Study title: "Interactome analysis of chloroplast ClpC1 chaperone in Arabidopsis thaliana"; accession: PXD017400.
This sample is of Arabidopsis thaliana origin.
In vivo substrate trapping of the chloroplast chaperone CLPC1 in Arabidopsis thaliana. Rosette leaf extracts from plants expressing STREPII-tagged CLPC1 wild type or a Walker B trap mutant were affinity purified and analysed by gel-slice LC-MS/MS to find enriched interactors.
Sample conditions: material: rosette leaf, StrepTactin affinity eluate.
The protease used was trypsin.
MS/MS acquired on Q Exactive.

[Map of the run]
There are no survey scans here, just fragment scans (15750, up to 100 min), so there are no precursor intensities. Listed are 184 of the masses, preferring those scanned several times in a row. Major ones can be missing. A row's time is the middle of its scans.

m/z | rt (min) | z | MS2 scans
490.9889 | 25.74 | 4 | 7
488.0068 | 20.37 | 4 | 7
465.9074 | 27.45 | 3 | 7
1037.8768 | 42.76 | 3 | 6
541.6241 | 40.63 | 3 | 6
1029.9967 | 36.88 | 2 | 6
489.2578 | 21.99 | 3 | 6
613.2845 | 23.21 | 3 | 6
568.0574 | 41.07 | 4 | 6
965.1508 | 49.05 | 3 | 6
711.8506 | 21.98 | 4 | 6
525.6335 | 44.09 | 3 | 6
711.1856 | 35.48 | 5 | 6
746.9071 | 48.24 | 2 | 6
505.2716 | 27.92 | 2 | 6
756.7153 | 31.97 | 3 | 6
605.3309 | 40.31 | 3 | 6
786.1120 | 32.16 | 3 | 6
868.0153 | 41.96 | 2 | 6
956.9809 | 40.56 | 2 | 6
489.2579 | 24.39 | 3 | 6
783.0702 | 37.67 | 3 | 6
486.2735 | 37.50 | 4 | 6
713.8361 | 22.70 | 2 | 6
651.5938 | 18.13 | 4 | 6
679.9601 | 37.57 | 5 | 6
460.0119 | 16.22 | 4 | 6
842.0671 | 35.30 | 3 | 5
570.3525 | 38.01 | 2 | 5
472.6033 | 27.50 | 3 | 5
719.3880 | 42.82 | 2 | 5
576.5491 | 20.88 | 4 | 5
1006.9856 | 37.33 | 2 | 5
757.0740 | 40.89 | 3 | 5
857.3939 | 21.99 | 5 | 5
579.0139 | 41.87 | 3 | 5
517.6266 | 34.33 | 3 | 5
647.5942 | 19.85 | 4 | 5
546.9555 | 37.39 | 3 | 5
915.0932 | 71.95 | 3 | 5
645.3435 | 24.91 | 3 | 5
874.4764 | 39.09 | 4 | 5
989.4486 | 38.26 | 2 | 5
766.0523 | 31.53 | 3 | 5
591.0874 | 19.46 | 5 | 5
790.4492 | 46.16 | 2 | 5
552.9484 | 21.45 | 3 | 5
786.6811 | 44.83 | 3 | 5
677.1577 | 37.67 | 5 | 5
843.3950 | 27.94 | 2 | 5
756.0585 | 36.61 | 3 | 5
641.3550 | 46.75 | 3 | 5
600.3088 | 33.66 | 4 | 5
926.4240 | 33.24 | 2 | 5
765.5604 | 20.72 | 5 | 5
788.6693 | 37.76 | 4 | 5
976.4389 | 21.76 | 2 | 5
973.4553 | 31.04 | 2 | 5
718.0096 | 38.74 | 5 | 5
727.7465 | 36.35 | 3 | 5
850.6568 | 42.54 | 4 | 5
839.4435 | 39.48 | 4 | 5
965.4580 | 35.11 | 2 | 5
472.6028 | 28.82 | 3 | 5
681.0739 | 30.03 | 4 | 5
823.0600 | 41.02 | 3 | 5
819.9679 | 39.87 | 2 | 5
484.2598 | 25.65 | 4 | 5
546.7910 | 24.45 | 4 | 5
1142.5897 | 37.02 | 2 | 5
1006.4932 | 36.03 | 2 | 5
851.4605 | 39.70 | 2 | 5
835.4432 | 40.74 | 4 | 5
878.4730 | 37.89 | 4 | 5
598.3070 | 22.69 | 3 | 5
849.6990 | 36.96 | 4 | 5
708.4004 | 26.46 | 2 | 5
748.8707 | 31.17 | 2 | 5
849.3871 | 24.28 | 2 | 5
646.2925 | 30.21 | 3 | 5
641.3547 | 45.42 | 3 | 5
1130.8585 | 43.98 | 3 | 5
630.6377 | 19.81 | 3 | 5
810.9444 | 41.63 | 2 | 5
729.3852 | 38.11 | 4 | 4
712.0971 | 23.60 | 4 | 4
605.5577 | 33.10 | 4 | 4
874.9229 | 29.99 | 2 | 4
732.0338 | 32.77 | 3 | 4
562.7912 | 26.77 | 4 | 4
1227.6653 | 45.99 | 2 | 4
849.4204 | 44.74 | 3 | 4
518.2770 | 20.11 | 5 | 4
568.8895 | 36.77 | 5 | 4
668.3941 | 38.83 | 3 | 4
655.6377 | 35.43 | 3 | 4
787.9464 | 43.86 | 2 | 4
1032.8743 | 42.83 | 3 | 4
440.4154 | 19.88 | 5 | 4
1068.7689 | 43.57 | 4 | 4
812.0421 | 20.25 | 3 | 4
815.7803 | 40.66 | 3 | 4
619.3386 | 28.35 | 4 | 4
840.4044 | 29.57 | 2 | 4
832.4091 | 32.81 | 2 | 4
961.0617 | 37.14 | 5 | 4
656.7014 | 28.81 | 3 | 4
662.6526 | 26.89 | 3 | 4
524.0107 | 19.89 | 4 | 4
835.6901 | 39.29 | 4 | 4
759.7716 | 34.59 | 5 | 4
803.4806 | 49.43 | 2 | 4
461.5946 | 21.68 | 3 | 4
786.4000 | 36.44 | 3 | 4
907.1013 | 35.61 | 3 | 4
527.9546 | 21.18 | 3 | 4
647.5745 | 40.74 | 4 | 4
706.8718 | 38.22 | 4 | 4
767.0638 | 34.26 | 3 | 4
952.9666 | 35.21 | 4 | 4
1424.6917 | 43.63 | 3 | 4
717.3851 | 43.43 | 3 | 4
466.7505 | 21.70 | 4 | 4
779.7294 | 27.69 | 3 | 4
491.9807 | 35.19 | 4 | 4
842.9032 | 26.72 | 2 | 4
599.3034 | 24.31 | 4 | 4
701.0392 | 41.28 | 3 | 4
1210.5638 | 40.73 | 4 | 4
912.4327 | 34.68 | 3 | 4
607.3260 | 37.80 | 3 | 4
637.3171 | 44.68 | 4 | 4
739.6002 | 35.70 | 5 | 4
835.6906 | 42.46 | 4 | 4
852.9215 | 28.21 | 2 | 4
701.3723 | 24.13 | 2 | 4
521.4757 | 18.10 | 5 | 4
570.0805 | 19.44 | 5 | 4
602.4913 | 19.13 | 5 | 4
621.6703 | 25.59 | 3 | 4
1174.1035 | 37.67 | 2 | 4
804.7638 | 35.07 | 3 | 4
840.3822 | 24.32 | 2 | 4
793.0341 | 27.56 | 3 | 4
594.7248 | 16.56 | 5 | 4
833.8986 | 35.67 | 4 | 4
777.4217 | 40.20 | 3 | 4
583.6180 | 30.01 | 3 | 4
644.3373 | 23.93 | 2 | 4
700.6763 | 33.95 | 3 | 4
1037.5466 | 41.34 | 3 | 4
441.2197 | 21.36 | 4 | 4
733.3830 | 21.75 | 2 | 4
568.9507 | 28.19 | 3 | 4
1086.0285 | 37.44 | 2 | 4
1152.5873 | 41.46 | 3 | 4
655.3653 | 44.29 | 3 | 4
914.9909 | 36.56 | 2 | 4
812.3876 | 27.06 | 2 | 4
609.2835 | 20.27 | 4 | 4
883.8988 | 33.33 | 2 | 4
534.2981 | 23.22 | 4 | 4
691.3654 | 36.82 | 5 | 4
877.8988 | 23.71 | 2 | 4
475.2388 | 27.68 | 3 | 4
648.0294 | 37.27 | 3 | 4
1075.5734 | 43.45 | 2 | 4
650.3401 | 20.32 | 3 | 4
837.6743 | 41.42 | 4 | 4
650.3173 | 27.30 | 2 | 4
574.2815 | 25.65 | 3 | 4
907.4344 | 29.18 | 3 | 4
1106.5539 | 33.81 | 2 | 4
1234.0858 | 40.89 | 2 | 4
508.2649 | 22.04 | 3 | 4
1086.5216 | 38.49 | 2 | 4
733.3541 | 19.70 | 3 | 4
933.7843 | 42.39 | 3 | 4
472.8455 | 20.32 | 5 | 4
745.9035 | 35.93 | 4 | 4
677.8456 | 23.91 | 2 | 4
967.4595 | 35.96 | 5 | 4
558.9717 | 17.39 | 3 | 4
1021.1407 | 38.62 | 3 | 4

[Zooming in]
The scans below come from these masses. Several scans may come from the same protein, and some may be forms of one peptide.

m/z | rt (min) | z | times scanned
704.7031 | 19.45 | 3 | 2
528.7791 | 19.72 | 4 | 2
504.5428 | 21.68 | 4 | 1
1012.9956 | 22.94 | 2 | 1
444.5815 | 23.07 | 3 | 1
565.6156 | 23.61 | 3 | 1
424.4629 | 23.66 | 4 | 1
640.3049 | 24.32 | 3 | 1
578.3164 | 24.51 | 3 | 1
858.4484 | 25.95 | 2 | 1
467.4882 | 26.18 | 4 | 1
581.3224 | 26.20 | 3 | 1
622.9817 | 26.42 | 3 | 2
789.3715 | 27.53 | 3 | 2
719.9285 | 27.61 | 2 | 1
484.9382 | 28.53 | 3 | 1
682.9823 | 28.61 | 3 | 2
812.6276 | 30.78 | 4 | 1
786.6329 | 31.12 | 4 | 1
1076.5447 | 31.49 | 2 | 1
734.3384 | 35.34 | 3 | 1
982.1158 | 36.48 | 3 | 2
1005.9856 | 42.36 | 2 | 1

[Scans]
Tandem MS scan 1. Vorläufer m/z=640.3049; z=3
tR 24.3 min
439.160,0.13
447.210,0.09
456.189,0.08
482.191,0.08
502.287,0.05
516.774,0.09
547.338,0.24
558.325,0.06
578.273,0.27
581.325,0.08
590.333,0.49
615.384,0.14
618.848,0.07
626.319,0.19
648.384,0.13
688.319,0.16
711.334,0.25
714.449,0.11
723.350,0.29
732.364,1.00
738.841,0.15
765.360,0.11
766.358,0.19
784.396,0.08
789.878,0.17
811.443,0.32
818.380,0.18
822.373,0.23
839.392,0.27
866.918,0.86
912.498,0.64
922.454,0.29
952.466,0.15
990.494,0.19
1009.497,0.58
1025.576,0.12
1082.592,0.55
Peak identities: 711.334 is y6 | 839.392 is y7 | 952.466 is y8 | 1009.497 is y9 | 626.319 is y11^2 | 732.364 is y13^2 | 789.878 is y14^2 | 818.380 is y15^2 | 866.918 is y16^2 | 456.189 is b4 | 822.373 is y7-17 | 723.350 is y13-18^2 | 482.191 is PGDPD internal
Proposed sequence: WPGDPDNKGIQTYNDAK (confident, 99%)

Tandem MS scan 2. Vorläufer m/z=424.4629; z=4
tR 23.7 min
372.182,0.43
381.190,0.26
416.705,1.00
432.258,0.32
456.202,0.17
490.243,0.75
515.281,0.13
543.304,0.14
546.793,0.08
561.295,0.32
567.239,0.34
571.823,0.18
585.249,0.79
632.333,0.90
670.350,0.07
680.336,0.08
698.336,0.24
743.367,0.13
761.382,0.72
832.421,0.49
Peak identities: 432.258 is y3 | 561.295 is y4 | 632.333 is y5 | 761.382 is y6 | 381.190 is y6^2 | 832.421 is y7 | 416.705 is y7^2 | 490.243 is y8^2 | 546.793 is y9^2 | 743.367 is y6-18 | 372.182 is y6-18^2 | 456.202 is b4-18 | 585.249 is b5-18 | 698.336 is b6-18
Proposed sequence: ESEKELFAEAEKER (confident, 99%)

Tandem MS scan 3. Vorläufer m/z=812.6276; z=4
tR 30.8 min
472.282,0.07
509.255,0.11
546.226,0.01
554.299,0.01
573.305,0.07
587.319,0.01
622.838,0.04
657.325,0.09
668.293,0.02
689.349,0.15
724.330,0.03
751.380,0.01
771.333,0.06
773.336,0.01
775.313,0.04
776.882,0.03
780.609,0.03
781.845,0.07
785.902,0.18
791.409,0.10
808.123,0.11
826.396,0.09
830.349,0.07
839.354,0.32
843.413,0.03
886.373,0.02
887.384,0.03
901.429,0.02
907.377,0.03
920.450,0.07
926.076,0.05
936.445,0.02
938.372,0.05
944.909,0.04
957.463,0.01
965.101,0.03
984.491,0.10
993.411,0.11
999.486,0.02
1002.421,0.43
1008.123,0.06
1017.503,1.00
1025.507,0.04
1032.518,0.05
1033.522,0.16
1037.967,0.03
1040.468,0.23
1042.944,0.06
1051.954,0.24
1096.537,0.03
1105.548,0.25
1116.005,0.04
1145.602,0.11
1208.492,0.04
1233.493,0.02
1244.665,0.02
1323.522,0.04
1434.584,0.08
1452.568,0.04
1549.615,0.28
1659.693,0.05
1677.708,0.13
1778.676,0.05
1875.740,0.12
Peak identities: 587.319 is y5 | 791.409 is y7 | 920.450 is y8 | 1017.503 is y9 | 509.255 is y9^2 | 1145.602 is y10 | 573.305 is y10^2 | 1244.665 is y11 | 622.838 is y11^2 | 785.902 is y14^2 | 843.413 is y15^2 | 957.463 is y17^2 | 826.396 is y21^3 | 965.101 is y24^3 | 1008.123 is y25^3 | 1040.468 is y26^3 | 780.609 is y26^4 | 771.333 is b6 | 886.373 is b7 | 724.330 is b11^2 | 781.845 is b12^2 | 1677.708 is b13 | 839.354 is b13^2 | 944.909 is b15^2 | 1002.421 is b16^2 | 1051.954 is b17^2 | 1116.005 is b18^2 | 926.076 is b23^3 | 999.486 is y9-18 | 773.336 is b12-17^2 | 1659.693 is b13-18 | 830.349 is b13-18^2 | 993.411 is b16-18^2 | 1042.944 is b17-18^2 | 808.123 is parent-18^4 | 546.226 is PEGFD internal | 554.299 is PNDVK internal
Proposed sequence: KPEDWDDREYIDDPNDVKPEGFDSIPR (confident, 99%)

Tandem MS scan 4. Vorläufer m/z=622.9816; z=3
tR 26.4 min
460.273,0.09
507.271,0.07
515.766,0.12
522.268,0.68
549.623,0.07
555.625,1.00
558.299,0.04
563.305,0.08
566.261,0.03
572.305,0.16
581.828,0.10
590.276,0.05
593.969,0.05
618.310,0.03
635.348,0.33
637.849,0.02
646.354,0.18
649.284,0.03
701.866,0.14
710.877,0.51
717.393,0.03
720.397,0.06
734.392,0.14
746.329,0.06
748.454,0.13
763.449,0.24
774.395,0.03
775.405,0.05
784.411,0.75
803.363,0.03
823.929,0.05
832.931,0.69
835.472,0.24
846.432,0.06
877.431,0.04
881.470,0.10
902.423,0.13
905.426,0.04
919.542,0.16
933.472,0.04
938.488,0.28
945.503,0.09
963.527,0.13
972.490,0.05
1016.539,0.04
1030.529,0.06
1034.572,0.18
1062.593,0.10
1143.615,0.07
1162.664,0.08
Peak identities: 522.268 is y4 | 635.348 is y5 | 763.449 is y6 | 919.542 is y8 | 460.273 is y8^2 | 1034.572 is y9 | 1162.664 is y10 | 581.828 is y10^2 | 646.354 is y11^2 | 710.877 is y12^2 | 784.411 is y13^2 | 832.931 is y14^2 | 555.625 is y14^3 | 593.969 is y15^3 | 1016.539 is y9-18 | 637.849 is y11-17^2 | 701.866 is y12-18^2 | 775.405 is y13-18^2 | 823.929 is y14-18^2
Proposed sequence: SDPFEEKDGVKLPSYR (confident, 99%)

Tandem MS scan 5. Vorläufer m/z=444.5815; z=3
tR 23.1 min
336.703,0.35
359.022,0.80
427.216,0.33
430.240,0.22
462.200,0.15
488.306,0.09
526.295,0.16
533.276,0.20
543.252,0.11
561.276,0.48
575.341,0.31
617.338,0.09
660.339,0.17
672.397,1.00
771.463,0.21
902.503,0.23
Peak identities: 488.306 is y4 | 575.341 is y5 | 672.397 is y6 | 336.703 is y6^2 | 771.463 is y7 | 902.503 is y8 | 561.276 is b5 | 660.339 is b6 | 543.252 is b5-18 | 533.276 is a5 | 462.200 is SDKM internal
Proposed sequence: VSDKMVPSELVK (fairly confident, 90%)

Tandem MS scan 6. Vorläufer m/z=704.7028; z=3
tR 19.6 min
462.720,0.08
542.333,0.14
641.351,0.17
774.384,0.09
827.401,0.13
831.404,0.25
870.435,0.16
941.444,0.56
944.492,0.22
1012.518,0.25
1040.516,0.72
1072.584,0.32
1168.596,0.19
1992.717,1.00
Peak identities: 542.333 is y5 | 831.404 is y7 | 944.492 is y8 | 1072.584 is y9 | 827.401 is b7 | 941.444 is b8 | 1040.516 is b9 | 641.351 is b11^2 | 1012.518 is a9
Proposed sequence: VVRDENNNVKLEC(+57.02)PAINK (fairly confident, 90%)

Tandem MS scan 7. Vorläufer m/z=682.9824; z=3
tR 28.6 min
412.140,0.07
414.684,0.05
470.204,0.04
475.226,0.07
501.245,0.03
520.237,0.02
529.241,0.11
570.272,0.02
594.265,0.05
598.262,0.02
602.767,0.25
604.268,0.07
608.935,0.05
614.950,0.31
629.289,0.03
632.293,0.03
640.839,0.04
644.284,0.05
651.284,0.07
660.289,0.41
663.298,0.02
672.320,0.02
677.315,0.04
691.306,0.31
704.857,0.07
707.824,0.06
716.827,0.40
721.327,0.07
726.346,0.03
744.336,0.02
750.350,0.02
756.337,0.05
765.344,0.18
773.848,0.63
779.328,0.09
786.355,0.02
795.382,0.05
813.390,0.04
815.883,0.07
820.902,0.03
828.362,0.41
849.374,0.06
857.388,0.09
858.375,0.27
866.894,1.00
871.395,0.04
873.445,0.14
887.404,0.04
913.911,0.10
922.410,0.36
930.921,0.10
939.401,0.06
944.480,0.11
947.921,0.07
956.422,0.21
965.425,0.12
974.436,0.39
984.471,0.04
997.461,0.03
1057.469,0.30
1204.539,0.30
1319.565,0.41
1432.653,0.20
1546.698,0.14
Peak identities: 475.226 is y4 | 604.268 is y5 | 691.306 is y6 | 828.362 is y7 | 414.684 is y7^2 | 956.422 is y8 | 1057.469 is y9 | 529.241 is y9^2 | 1204.539 is y10 | 602.767 is y10^2 | 1319.565 is y11 | 660.289 is y11^2 | 1432.653 is y12 | 716.827 is y12^2 | 1546.698 is y13 | 773.848 is y13^2 | 866.894 is y14^2 | 930.921 is y15^2 | 974.436 is y16^2 | 501.245 is b4 | 939.401 is y8-17 | 470.204 is y8-17^2 | 520.237 is y9-18^2 | 594.265 is y10-17^2 | 651.284 is y11-18^2 | 707.824 is y12-18^2 | 765.344 is y13-17^2 | 858.375 is y14-17^2 | 922.410 is y15-17^2 | 965.425 is y16-18^2 | 598.262 is b5-17 | 677.315 is parent-17^3
Proposed sequence: VSQWNLDFTQHSEQGDR (confident, 99%)

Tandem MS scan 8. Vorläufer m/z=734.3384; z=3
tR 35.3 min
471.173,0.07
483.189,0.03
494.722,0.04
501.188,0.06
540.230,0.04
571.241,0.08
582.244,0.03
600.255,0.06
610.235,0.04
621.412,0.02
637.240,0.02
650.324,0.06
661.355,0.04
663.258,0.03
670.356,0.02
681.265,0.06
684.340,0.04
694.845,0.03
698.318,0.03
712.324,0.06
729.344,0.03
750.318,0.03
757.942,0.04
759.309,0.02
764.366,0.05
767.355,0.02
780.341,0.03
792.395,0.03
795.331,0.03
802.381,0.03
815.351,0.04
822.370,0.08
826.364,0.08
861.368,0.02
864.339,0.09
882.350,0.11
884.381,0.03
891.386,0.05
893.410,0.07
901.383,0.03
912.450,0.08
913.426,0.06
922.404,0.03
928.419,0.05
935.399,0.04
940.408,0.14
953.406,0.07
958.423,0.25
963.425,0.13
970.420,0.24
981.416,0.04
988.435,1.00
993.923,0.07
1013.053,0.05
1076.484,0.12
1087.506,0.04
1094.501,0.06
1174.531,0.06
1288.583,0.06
Peak identities: no ion series assigned
Proposed sequence: no confident match

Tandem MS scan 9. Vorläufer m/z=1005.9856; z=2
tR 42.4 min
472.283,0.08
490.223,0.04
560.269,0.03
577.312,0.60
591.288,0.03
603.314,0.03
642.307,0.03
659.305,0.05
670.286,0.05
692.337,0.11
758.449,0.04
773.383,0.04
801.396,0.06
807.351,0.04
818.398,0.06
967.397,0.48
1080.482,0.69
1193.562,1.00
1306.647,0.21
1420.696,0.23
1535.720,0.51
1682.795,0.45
Peak identities: 577.312 is y5 | 692.337 is y6 | 967.397 is y8 | 1080.482 is y9 | 1193.562 is y10 | 1306.647 is y11 | 1420.696 is y12 | 1535.720 is y13 | 1682.795 is y14 | 591.288 is b6 | 818.398 is b8
Proposed sequence: AGSIFDNILIC(+57.02)DDPAYAR (confident, 99%)

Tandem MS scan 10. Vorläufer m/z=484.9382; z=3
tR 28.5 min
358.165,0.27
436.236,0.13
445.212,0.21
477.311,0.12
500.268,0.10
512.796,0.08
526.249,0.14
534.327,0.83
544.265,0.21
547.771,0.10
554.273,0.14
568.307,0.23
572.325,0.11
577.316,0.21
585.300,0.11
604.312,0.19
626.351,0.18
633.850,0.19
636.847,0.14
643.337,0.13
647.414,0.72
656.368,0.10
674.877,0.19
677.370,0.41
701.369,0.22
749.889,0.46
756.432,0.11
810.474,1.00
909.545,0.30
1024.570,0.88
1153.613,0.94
Peak identities: 477.311 is y4 | 534.327 is y5 | 647.414 is y6 | 810.474 is y7 | 909.545 is y8 | 1024.570 is y9 | 512.796 is y9^2 | 1153.613 is y10 | 577.316 is y10^2 | 633.850 is y11^2 | 677.370 is y12^2 | 544.265 is b5 | 643.337 is b6 | 568.307 is y10-18^2 | 526.249 is b5-18 | 358.165 is LED internal
Proposed sequence: VSLEDVYLGTTKK (confident, 99%)

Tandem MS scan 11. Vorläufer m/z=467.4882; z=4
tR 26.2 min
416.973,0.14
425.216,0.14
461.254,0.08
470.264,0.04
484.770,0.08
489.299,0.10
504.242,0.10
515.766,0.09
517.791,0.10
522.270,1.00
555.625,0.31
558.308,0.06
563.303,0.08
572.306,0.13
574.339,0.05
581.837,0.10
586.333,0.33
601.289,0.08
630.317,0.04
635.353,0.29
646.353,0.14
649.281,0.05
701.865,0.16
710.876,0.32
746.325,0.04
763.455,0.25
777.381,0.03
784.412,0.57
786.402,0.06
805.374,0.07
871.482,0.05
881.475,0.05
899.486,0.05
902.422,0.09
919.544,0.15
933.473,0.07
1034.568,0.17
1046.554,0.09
The same neutral mass as scan 4, in a different charge state and at about the same time. Shared peaks include that scan's y6, y8, y9, y10^2, y11^2, y12^2, y13^2 and y14^3.
Peak identities: 425.216 is y3 | 522.270 is y4 | 635.353 is y5 | 763.455 is y6 | 919.544 is y8 | 1034.568 is y9 | 517.791 is y9^2 | 581.837 is y10^2 | 646.353 is y11^2 | 710.876 is y12^2 | 784.412 is y13^2 | 555.625 is y14^3 | 416.973 is y14^4 | 701.865 is y12-18^2
Proposed sequence: SDPFEEKDGVKLPSYR (confident, 99%)

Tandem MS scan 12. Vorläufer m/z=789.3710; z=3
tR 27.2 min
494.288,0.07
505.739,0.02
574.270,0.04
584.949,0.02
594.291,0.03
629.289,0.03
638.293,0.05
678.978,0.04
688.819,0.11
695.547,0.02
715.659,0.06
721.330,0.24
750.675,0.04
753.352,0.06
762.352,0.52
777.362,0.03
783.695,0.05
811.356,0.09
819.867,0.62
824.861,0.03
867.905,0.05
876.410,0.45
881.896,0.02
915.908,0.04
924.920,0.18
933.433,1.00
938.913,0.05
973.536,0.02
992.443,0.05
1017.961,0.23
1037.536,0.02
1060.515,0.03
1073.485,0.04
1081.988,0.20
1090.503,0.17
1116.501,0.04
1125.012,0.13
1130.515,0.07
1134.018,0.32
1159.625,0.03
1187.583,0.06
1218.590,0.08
Relative to scan 7, the neutral mass is about 319.17 Da heavier. Shifted by that mass, divided by the ion's charge: that scan's y7^2 to 574.270 (y9^2 here), y9^2 to 688.819 (y11^2 here), y10^2 to 762.352 (y12^2 here), y11^2 to 819.867 (y13^2 here), y12^2 to 876.410 (y14^2 here).
Peak identities: 494.288 is y3 | 505.739 is y8^2 | 574.270 is y9^2 | 638.293 is y10^2 | 688.819 is y11^2 | 762.352 is y12^2 | 819.867 is y13^2 | 876.410 is y14^2 | 933.433 is y15^2 | 1090.503 is y17^2 | 1134.018 is y18^2 | 777.362 is y6-17 | 992.443 is y8-18 | 1130.515 is y9-17 | 629.289 is y10-18^2 | 753.352 is y12-18^2 | 811.356 is y13-17^2 | 867.905 is y14-17^2 | 924.920 is y15-17^2 | 1017.961 is y16-17^2 | 1081.988 is y17-17^2 | 1125.012 is y18-18^2 | 783.695 is parent-17^3
Proposed sequence: VSQWNLDFTQHSEQGDRYR (confident, 99%)

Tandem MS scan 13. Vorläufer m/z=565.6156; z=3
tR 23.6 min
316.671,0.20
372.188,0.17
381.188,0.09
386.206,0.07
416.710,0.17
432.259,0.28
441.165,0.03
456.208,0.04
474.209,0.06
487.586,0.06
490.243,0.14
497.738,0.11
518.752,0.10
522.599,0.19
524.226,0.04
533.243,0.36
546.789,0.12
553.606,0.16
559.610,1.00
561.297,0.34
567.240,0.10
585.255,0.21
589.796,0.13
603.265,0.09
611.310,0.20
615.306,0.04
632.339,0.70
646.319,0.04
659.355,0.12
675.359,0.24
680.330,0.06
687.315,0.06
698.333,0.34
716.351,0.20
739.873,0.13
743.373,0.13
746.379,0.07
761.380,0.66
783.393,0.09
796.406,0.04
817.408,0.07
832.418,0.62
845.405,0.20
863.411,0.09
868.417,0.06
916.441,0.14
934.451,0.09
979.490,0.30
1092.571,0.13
The same neutral mass as scan 2, at another charge and at about the same time. Recurring here: scan 2's y4, y5, y6, y6^2, y7, y7^2, y8^2 and y9^2.
Peak identities: 432.259 is y3 | 561.297 is y4 | 632.339 is y5 | 316.671 is y5^2 | 761.380 is y6 | 381.188 is y6^2 | 832.418 is y7 | 416.710 is y7^2 | 979.490 is y8 | 490.243 is y8^2 | 1092.571 is y9 | 546.789 is y9^2 | 611.310 is y10^2 | 675.359 is y11^2 | 739.873 is y12^2 | 783.393 is y13^2 | 522.599 is y13^3 | 603.265 is b5 | 716.351 is b6 | 863.411 is b7 | 934.451 is b8 | 615.306 is y5-17 | 743.373 is y6-18 | 372.188 is y6-18^2 | 456.208 is b4-18 | 585.255 is b5-18 | 698.333 is b6-18 | 845.405 is b7-18 | 916.441 is b8-18 | 559.610 is parent-18^3
Proposed sequence: ESEKELFAEAEKER (confident, 99%)

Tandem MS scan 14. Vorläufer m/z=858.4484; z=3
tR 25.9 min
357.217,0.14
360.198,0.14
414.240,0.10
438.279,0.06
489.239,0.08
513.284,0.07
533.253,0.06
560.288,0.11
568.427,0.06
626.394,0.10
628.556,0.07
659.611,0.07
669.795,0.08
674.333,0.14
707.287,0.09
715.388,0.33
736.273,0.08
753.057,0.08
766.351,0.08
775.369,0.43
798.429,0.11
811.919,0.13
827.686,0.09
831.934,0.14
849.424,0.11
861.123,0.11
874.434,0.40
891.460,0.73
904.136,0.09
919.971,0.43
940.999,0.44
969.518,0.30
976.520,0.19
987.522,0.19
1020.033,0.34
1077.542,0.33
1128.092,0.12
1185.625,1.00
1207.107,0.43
Peak identities: 360.198 is y3 | 489.239 is y4 | 560.288 is y5 | 674.333 is y6 | 775.369 is y7 | 874.434 is y8 | 987.522 is y9 | 1185.625 is y11 | 969.518 is y9-18 | 891.460 is b19-17^2
Proposed sequence: LGTTNSAVAAMEGGKPTIVTNAEGQR (fairly confident, 90%)

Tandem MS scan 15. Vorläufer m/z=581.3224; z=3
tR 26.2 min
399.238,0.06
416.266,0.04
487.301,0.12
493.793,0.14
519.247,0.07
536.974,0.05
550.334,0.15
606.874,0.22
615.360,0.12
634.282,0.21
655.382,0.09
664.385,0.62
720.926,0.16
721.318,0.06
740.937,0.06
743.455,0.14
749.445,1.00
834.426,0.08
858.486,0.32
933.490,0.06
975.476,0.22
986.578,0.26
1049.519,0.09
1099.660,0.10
Peak identities: 416.266 is y3 | 487.301 is y4 | 615.360 is y5 | 743.455 is y6 | 858.486 is y7 | 986.578 is y8 | 493.793 is y8^2 | 1099.660 is y9 | 550.334 is y9^2 | 606.874 is y10^2 | 664.385 is y11^2 | 720.926 is y12^2 | 749.445 is y13^2 | 399.238 is y3-17 | 655.382 is y11-18^2 | 740.937 is y13-17^2
Proposed sequence: DEGIDLLKDKQALQR (confident, 99%)

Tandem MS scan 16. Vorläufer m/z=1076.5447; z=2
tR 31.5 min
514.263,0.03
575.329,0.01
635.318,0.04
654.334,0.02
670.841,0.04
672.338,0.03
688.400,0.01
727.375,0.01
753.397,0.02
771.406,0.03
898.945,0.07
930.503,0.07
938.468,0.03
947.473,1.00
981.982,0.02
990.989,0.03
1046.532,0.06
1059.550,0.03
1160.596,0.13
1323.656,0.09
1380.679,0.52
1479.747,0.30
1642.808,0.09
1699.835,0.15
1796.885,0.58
Peak identities: no ion series assigned
Proposed sequence: unknown

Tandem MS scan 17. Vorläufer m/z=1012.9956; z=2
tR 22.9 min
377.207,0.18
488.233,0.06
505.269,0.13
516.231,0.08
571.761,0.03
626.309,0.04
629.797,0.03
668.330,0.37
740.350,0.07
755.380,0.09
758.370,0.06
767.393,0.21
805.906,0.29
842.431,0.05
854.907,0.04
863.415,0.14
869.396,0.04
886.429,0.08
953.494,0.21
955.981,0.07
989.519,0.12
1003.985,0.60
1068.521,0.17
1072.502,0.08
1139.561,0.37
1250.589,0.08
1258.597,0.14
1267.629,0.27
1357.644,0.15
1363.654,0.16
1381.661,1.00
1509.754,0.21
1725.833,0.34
Peak identities: 377.207 is y3 | 505.269 is y4 | 668.330 is y5 | 767.393 is y6 | 953.494 is y8 | 1068.521 is y9 | 1139.561 is y10 | 1267.629 is y11 | 1381.661 is y12 | 1509.754 is y13 | 755.380 is y13^2 | 805.906 is y14^2 | 1725.833 is y15 | 863.415 is y15^2 | 516.231 is b5 | 758.370 is b7 | 886.429 is b8 | 1072.502 is b10 | 1258.597 is b12 | 629.797 is b12^2 | 1357.644 is b13 | 488.233 is y4-17 | 1250.589 is y11-17 | 1363.654 is y12-18 | 854.907 is y15-17^2 | 626.309 is b6-18 | 740.350 is b7-18 | 869.396 is b8-17 | 571.761 is b11-17^2 | 1003.985 is parent-18^2
Proposed sequence: DAIDTKNQADSVVYQTEK (confident, 99%)

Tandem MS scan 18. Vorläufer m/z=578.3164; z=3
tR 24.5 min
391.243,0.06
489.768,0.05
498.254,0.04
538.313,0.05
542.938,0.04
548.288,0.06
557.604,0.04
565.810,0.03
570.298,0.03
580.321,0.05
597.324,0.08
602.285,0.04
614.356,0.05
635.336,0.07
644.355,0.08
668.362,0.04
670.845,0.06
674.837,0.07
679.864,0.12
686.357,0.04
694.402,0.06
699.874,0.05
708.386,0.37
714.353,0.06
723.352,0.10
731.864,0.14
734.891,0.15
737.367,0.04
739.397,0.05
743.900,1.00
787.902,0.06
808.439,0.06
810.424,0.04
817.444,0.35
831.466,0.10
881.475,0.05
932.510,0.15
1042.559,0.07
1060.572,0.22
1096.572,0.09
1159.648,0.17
Peak identities: 694.402 is y5 | 831.466 is y6 | 932.510 is y7 | 1060.572 is y8 | 1159.648 is y9 | 580.321 is y9^2 | 644.355 is y10^2 | 679.864 is y11^2 | 708.386 is y12^2 | 743.900 is y13^2 | 817.444 is y14^2 | 1042.559 is y8-18 | 635.336 is y10-18^2 | 699.874 is y12-17^2 | 734.891 is y13-18^2 | 808.439 is y14-18^2
Proposed sequence: VFAGAQVQTHRFPFK (confident, 99%)

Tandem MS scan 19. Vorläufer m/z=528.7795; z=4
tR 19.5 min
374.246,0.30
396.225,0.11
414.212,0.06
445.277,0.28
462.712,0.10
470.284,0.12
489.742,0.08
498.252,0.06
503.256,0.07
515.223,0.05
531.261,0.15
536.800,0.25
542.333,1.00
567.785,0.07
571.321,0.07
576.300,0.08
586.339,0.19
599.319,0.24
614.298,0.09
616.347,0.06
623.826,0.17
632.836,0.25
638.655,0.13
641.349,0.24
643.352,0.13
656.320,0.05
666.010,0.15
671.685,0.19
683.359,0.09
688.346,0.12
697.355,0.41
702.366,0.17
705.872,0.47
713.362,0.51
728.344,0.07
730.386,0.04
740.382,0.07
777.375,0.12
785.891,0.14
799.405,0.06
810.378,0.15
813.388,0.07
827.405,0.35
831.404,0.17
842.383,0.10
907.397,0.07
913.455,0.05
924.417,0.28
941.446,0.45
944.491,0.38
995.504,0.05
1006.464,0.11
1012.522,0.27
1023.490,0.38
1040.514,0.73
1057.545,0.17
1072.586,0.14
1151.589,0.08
Same neutral mass as scan 6, at another charge and at about the same time. Recurring here: scan 6's b7, b8, b9, b11^2, y5, y7, y8 and y9.
Peak identities: 374.246 is y3 | 445.277 is y4 | 542.333 is y5 | 702.366 is y6 | 831.404 is y7 | 944.491 is y8 | 1072.586 is y9 | 536.800 is y9^2 | 586.339 is y10^2 | 643.352 is y11^2 | 638.655 is y16^3 | 671.685 is y17^3 | 599.319 is b5 | 713.362 is b6 | 827.405 is b7 | 414.212 is b7^2 | 941.446 is b8 | 1040.514 is b9 | 641.349 is b11^2 | 705.872 is b12^2 | 785.891 is b13^2 | 813.388 is y7-18 | 810.378 is b7-17 | 924.417 is b8-17 | 462.712 is b8-17^2 | 1023.490 is b9-17 | 1151.589 is b10-17 | 576.300 is b10-17^2 | 632.836 is b11-17^2 | 697.355 is b12-17^2 | 777.375 is b13-17^2 | 571.321 is a5 | 799.405 is a7 | 913.455 is a8 | 1012.522 is a9 | 396.225 is PAIN internal | 515.223 is RDEN internal | 531.261 is KLEC(+57.02) internal
Proposed sequence: VVRDENNNVKLEC(+57.02)PAINK (confident, 99%)

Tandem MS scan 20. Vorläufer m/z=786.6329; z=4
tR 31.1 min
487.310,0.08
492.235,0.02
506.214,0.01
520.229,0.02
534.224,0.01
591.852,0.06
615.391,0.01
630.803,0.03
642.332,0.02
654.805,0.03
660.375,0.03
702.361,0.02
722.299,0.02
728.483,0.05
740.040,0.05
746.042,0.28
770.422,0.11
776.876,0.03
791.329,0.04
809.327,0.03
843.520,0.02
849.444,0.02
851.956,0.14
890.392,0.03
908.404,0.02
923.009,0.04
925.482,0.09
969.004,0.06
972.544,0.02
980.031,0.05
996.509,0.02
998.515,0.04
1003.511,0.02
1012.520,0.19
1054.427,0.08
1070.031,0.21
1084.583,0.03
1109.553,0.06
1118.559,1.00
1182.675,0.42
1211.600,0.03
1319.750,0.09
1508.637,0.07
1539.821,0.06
Peak identities: 615.391 is y5 | 728.483 is y6 | 843.520 is y7 | 972.544 is y8 | 1182.675 is y10 | 591.852 is y10^2 | 1319.750 is y11 | 660.375 is y11^2 | 1539.821 is y13 | 770.422 is y13^2 | 851.956 is y14^2 | 925.482 is y15^2 | 969.004 is y16^2 | 1012.520 is y17^2 | 1070.031 is y18^2 | 1118.559 is y19^2 | 746.042 is y19^3 | 1211.600 is y21^2 | 722.299 is b7 | 809.327 is b8 | 908.404 is b9 | 1003.511 is y17-18^2 | 1109.553 is y19-18^2 | 791.329 is b8-18 | 890.392 is b9-18 | 534.224 is PDSSF internal
Proposed sequence: VAADYSDSVPDSSFYGYHPLEDLKPSKR (confident, 99%)

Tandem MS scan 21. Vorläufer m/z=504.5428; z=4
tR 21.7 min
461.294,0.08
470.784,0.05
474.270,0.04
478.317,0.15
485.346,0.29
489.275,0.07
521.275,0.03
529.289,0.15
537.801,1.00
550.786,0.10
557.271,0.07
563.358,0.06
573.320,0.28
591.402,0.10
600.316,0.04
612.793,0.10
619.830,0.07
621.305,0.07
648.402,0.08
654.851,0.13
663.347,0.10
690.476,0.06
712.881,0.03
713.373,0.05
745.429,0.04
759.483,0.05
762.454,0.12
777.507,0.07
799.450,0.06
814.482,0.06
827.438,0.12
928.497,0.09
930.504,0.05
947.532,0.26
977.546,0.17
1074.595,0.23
Peak identities: 485.346 is y4 | 648.402 is y5 | 762.454 is y6 | 947.532 is y8 | 474.270 is y8^2 | 619.830 is y10^2 | 663.347 is y11^2 | 712.881 is y12^2 | 478.317 is b4 | 591.402 is b5 | 690.476 is b6 | 777.507 is b7 | 470.784 is b8^2 | 745.429 is y6-17 | 930.504 is y8-17 | 461.294 is b4-17 | 759.483 is b7-18
Proposed sequence: KLHVIVSYQGQNYPIKK (confident, 99%)

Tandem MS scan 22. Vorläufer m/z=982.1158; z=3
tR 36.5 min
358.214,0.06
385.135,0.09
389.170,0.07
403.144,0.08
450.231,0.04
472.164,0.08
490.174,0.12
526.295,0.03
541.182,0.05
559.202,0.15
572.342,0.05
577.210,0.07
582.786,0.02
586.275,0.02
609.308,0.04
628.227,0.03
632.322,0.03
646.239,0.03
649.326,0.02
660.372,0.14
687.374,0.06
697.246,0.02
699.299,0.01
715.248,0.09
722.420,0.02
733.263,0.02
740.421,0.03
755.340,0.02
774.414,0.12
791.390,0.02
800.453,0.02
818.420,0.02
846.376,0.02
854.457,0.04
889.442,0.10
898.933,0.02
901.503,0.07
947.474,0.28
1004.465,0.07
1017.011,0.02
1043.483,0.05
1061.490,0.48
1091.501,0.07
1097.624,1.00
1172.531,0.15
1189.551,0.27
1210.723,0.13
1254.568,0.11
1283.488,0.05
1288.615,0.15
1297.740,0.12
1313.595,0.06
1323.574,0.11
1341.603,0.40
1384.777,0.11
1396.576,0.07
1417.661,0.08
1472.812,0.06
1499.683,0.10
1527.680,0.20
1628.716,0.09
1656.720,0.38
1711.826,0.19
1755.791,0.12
Peak identities: 450.231 is y4 | 660.372 is y6 | 774.414 is y7 | 889.442 is y8 | 1004.465 is y9 | 1061.490 is y10 | 1189.551 is y11 | 1288.615 is y12 | 1417.661 is y13 | 1091.501 is b9 | 1254.568 is b10 | 1341.603 is b11 | 1527.680 is b12 | 1656.720 is b13 | 1755.791 is b14 | 1043.483 is y10-18 | 1172.531 is y11-17 | 586.275 is y11-18^2 | 1323.574 is b11-18 | 755.340 is b12-18^2 | 1499.683 is a12
Proposed sequence: LFLSEDRDDYSWEVQGDDNPITSSR (confident, 99%)

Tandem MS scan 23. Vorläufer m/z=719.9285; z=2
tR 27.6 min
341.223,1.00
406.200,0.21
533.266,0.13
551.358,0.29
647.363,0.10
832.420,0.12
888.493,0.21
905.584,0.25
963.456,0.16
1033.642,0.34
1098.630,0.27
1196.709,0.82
Peak identities: 341.223 is y3 | 551.358 is y5 | 905.584 is y8 | 1033.642 is y9 | 1196.709 is y10 | 647.363 is b5 | 888.493 is b7 | 1098.630 is b9
Proposed sequence: NKYQIQIPLPPK (confident, 99%)

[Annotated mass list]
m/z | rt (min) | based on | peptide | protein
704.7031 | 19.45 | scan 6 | VVRDENNNVKLEC(+57.02)PAINK | HSP70-6
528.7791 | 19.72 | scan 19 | VVRDENNNVKLEC(+57.02)PAINK | HSP70-6
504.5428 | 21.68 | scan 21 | KLHVIVSYQGQNYPIKK | CRT3
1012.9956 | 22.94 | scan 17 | DAIDTKNQADSVVYQTEK | HSP70-6 (or a close relative)
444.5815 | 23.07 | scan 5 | VSDKMVPSELVK | DHS2
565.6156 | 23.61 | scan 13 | ESEKELFAEAEKER | CRT3
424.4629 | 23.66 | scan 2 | ESEKELFAEAEKER | CRT3
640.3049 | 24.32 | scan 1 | WPGDPDNKGIQTYNDAK | CRT3
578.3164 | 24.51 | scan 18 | VFAGAQVQTHRFPFK | ENTH domain-containing protein (A0A178VE01)
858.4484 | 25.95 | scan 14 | LGTTNSAVAAMEGGKPTIVTNAEGQR | HSP70-6 (or a close relative)
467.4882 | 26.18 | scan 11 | SDPFEEKDGVKLPSYR | DHS2
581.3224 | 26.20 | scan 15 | DEGIDLLKDKQALQR | HSP70-6 (or a close relative)
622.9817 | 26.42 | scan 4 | SDPFEEKDGVKLPSYR | DHS2
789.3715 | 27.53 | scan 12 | VSQWNLDFTQHSEQGDRYR | DHS2
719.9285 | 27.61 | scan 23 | NKYQIQIPLPPK | RPT1A
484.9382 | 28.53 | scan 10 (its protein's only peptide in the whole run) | VSLEDVYLGTTKK | ATJ2 (rests on one peptide)
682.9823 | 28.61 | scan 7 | VSQWNLDFTQHSEQGDR | DHS2
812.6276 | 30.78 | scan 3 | KPEDWDDREYIDDPNDVKPEGFDSIPR | CRT3
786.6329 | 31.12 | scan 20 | VAADYSDSVPDSSFYGYHPLEDLKPSKR | ENTH domain-containing protein (A0A178VE01)
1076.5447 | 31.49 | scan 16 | unlabelled | -
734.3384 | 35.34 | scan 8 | unlabelled | -
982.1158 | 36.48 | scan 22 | LFLSEDRDDYSWEVQGDDNPITSSR | ENTH domain-containing protein (A0A178VE01)
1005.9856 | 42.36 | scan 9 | AGSIFDNILIC(+57.02)DDPAYAR | CRT3

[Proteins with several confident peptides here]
- Scans 1, 2, 3, 9, 13 and 21: 5 peptides of Calreticulin-3 (CRT3, O04153). These scans cover residues 66-82, 152-168, 224-250, 333-350 and 362-375 of its 424 residues.
- Scans 4, 5, 7, 11 and 12: 4 peptides of Phospho-2-dehydro-3-deoxyheptonate aldolase 2, chloroplastic (DHS2, Q00218). These scans cover residues 165-180, 229-247 and 338-349 of its 507 residues.
- Scans 6, 14, 15, 17 and 19: 4 peptides of Heat shock 70 kDa protein 6, chloroplastic (HSP70-6, Q9STW6). These scans cover residues 85-110, 167-184, 318-332 and 602-619 of its 718 residues. 3 of the peptides could also come from a close relative.
- Scans 18, 20 and 22: 3 peptides of ENTH domain-containing protein (AXX17_At3g53770, A0A178VE01). These scans cover residues 1091-1118, 1261-1285 and 1378-1392 of its 1430 residues.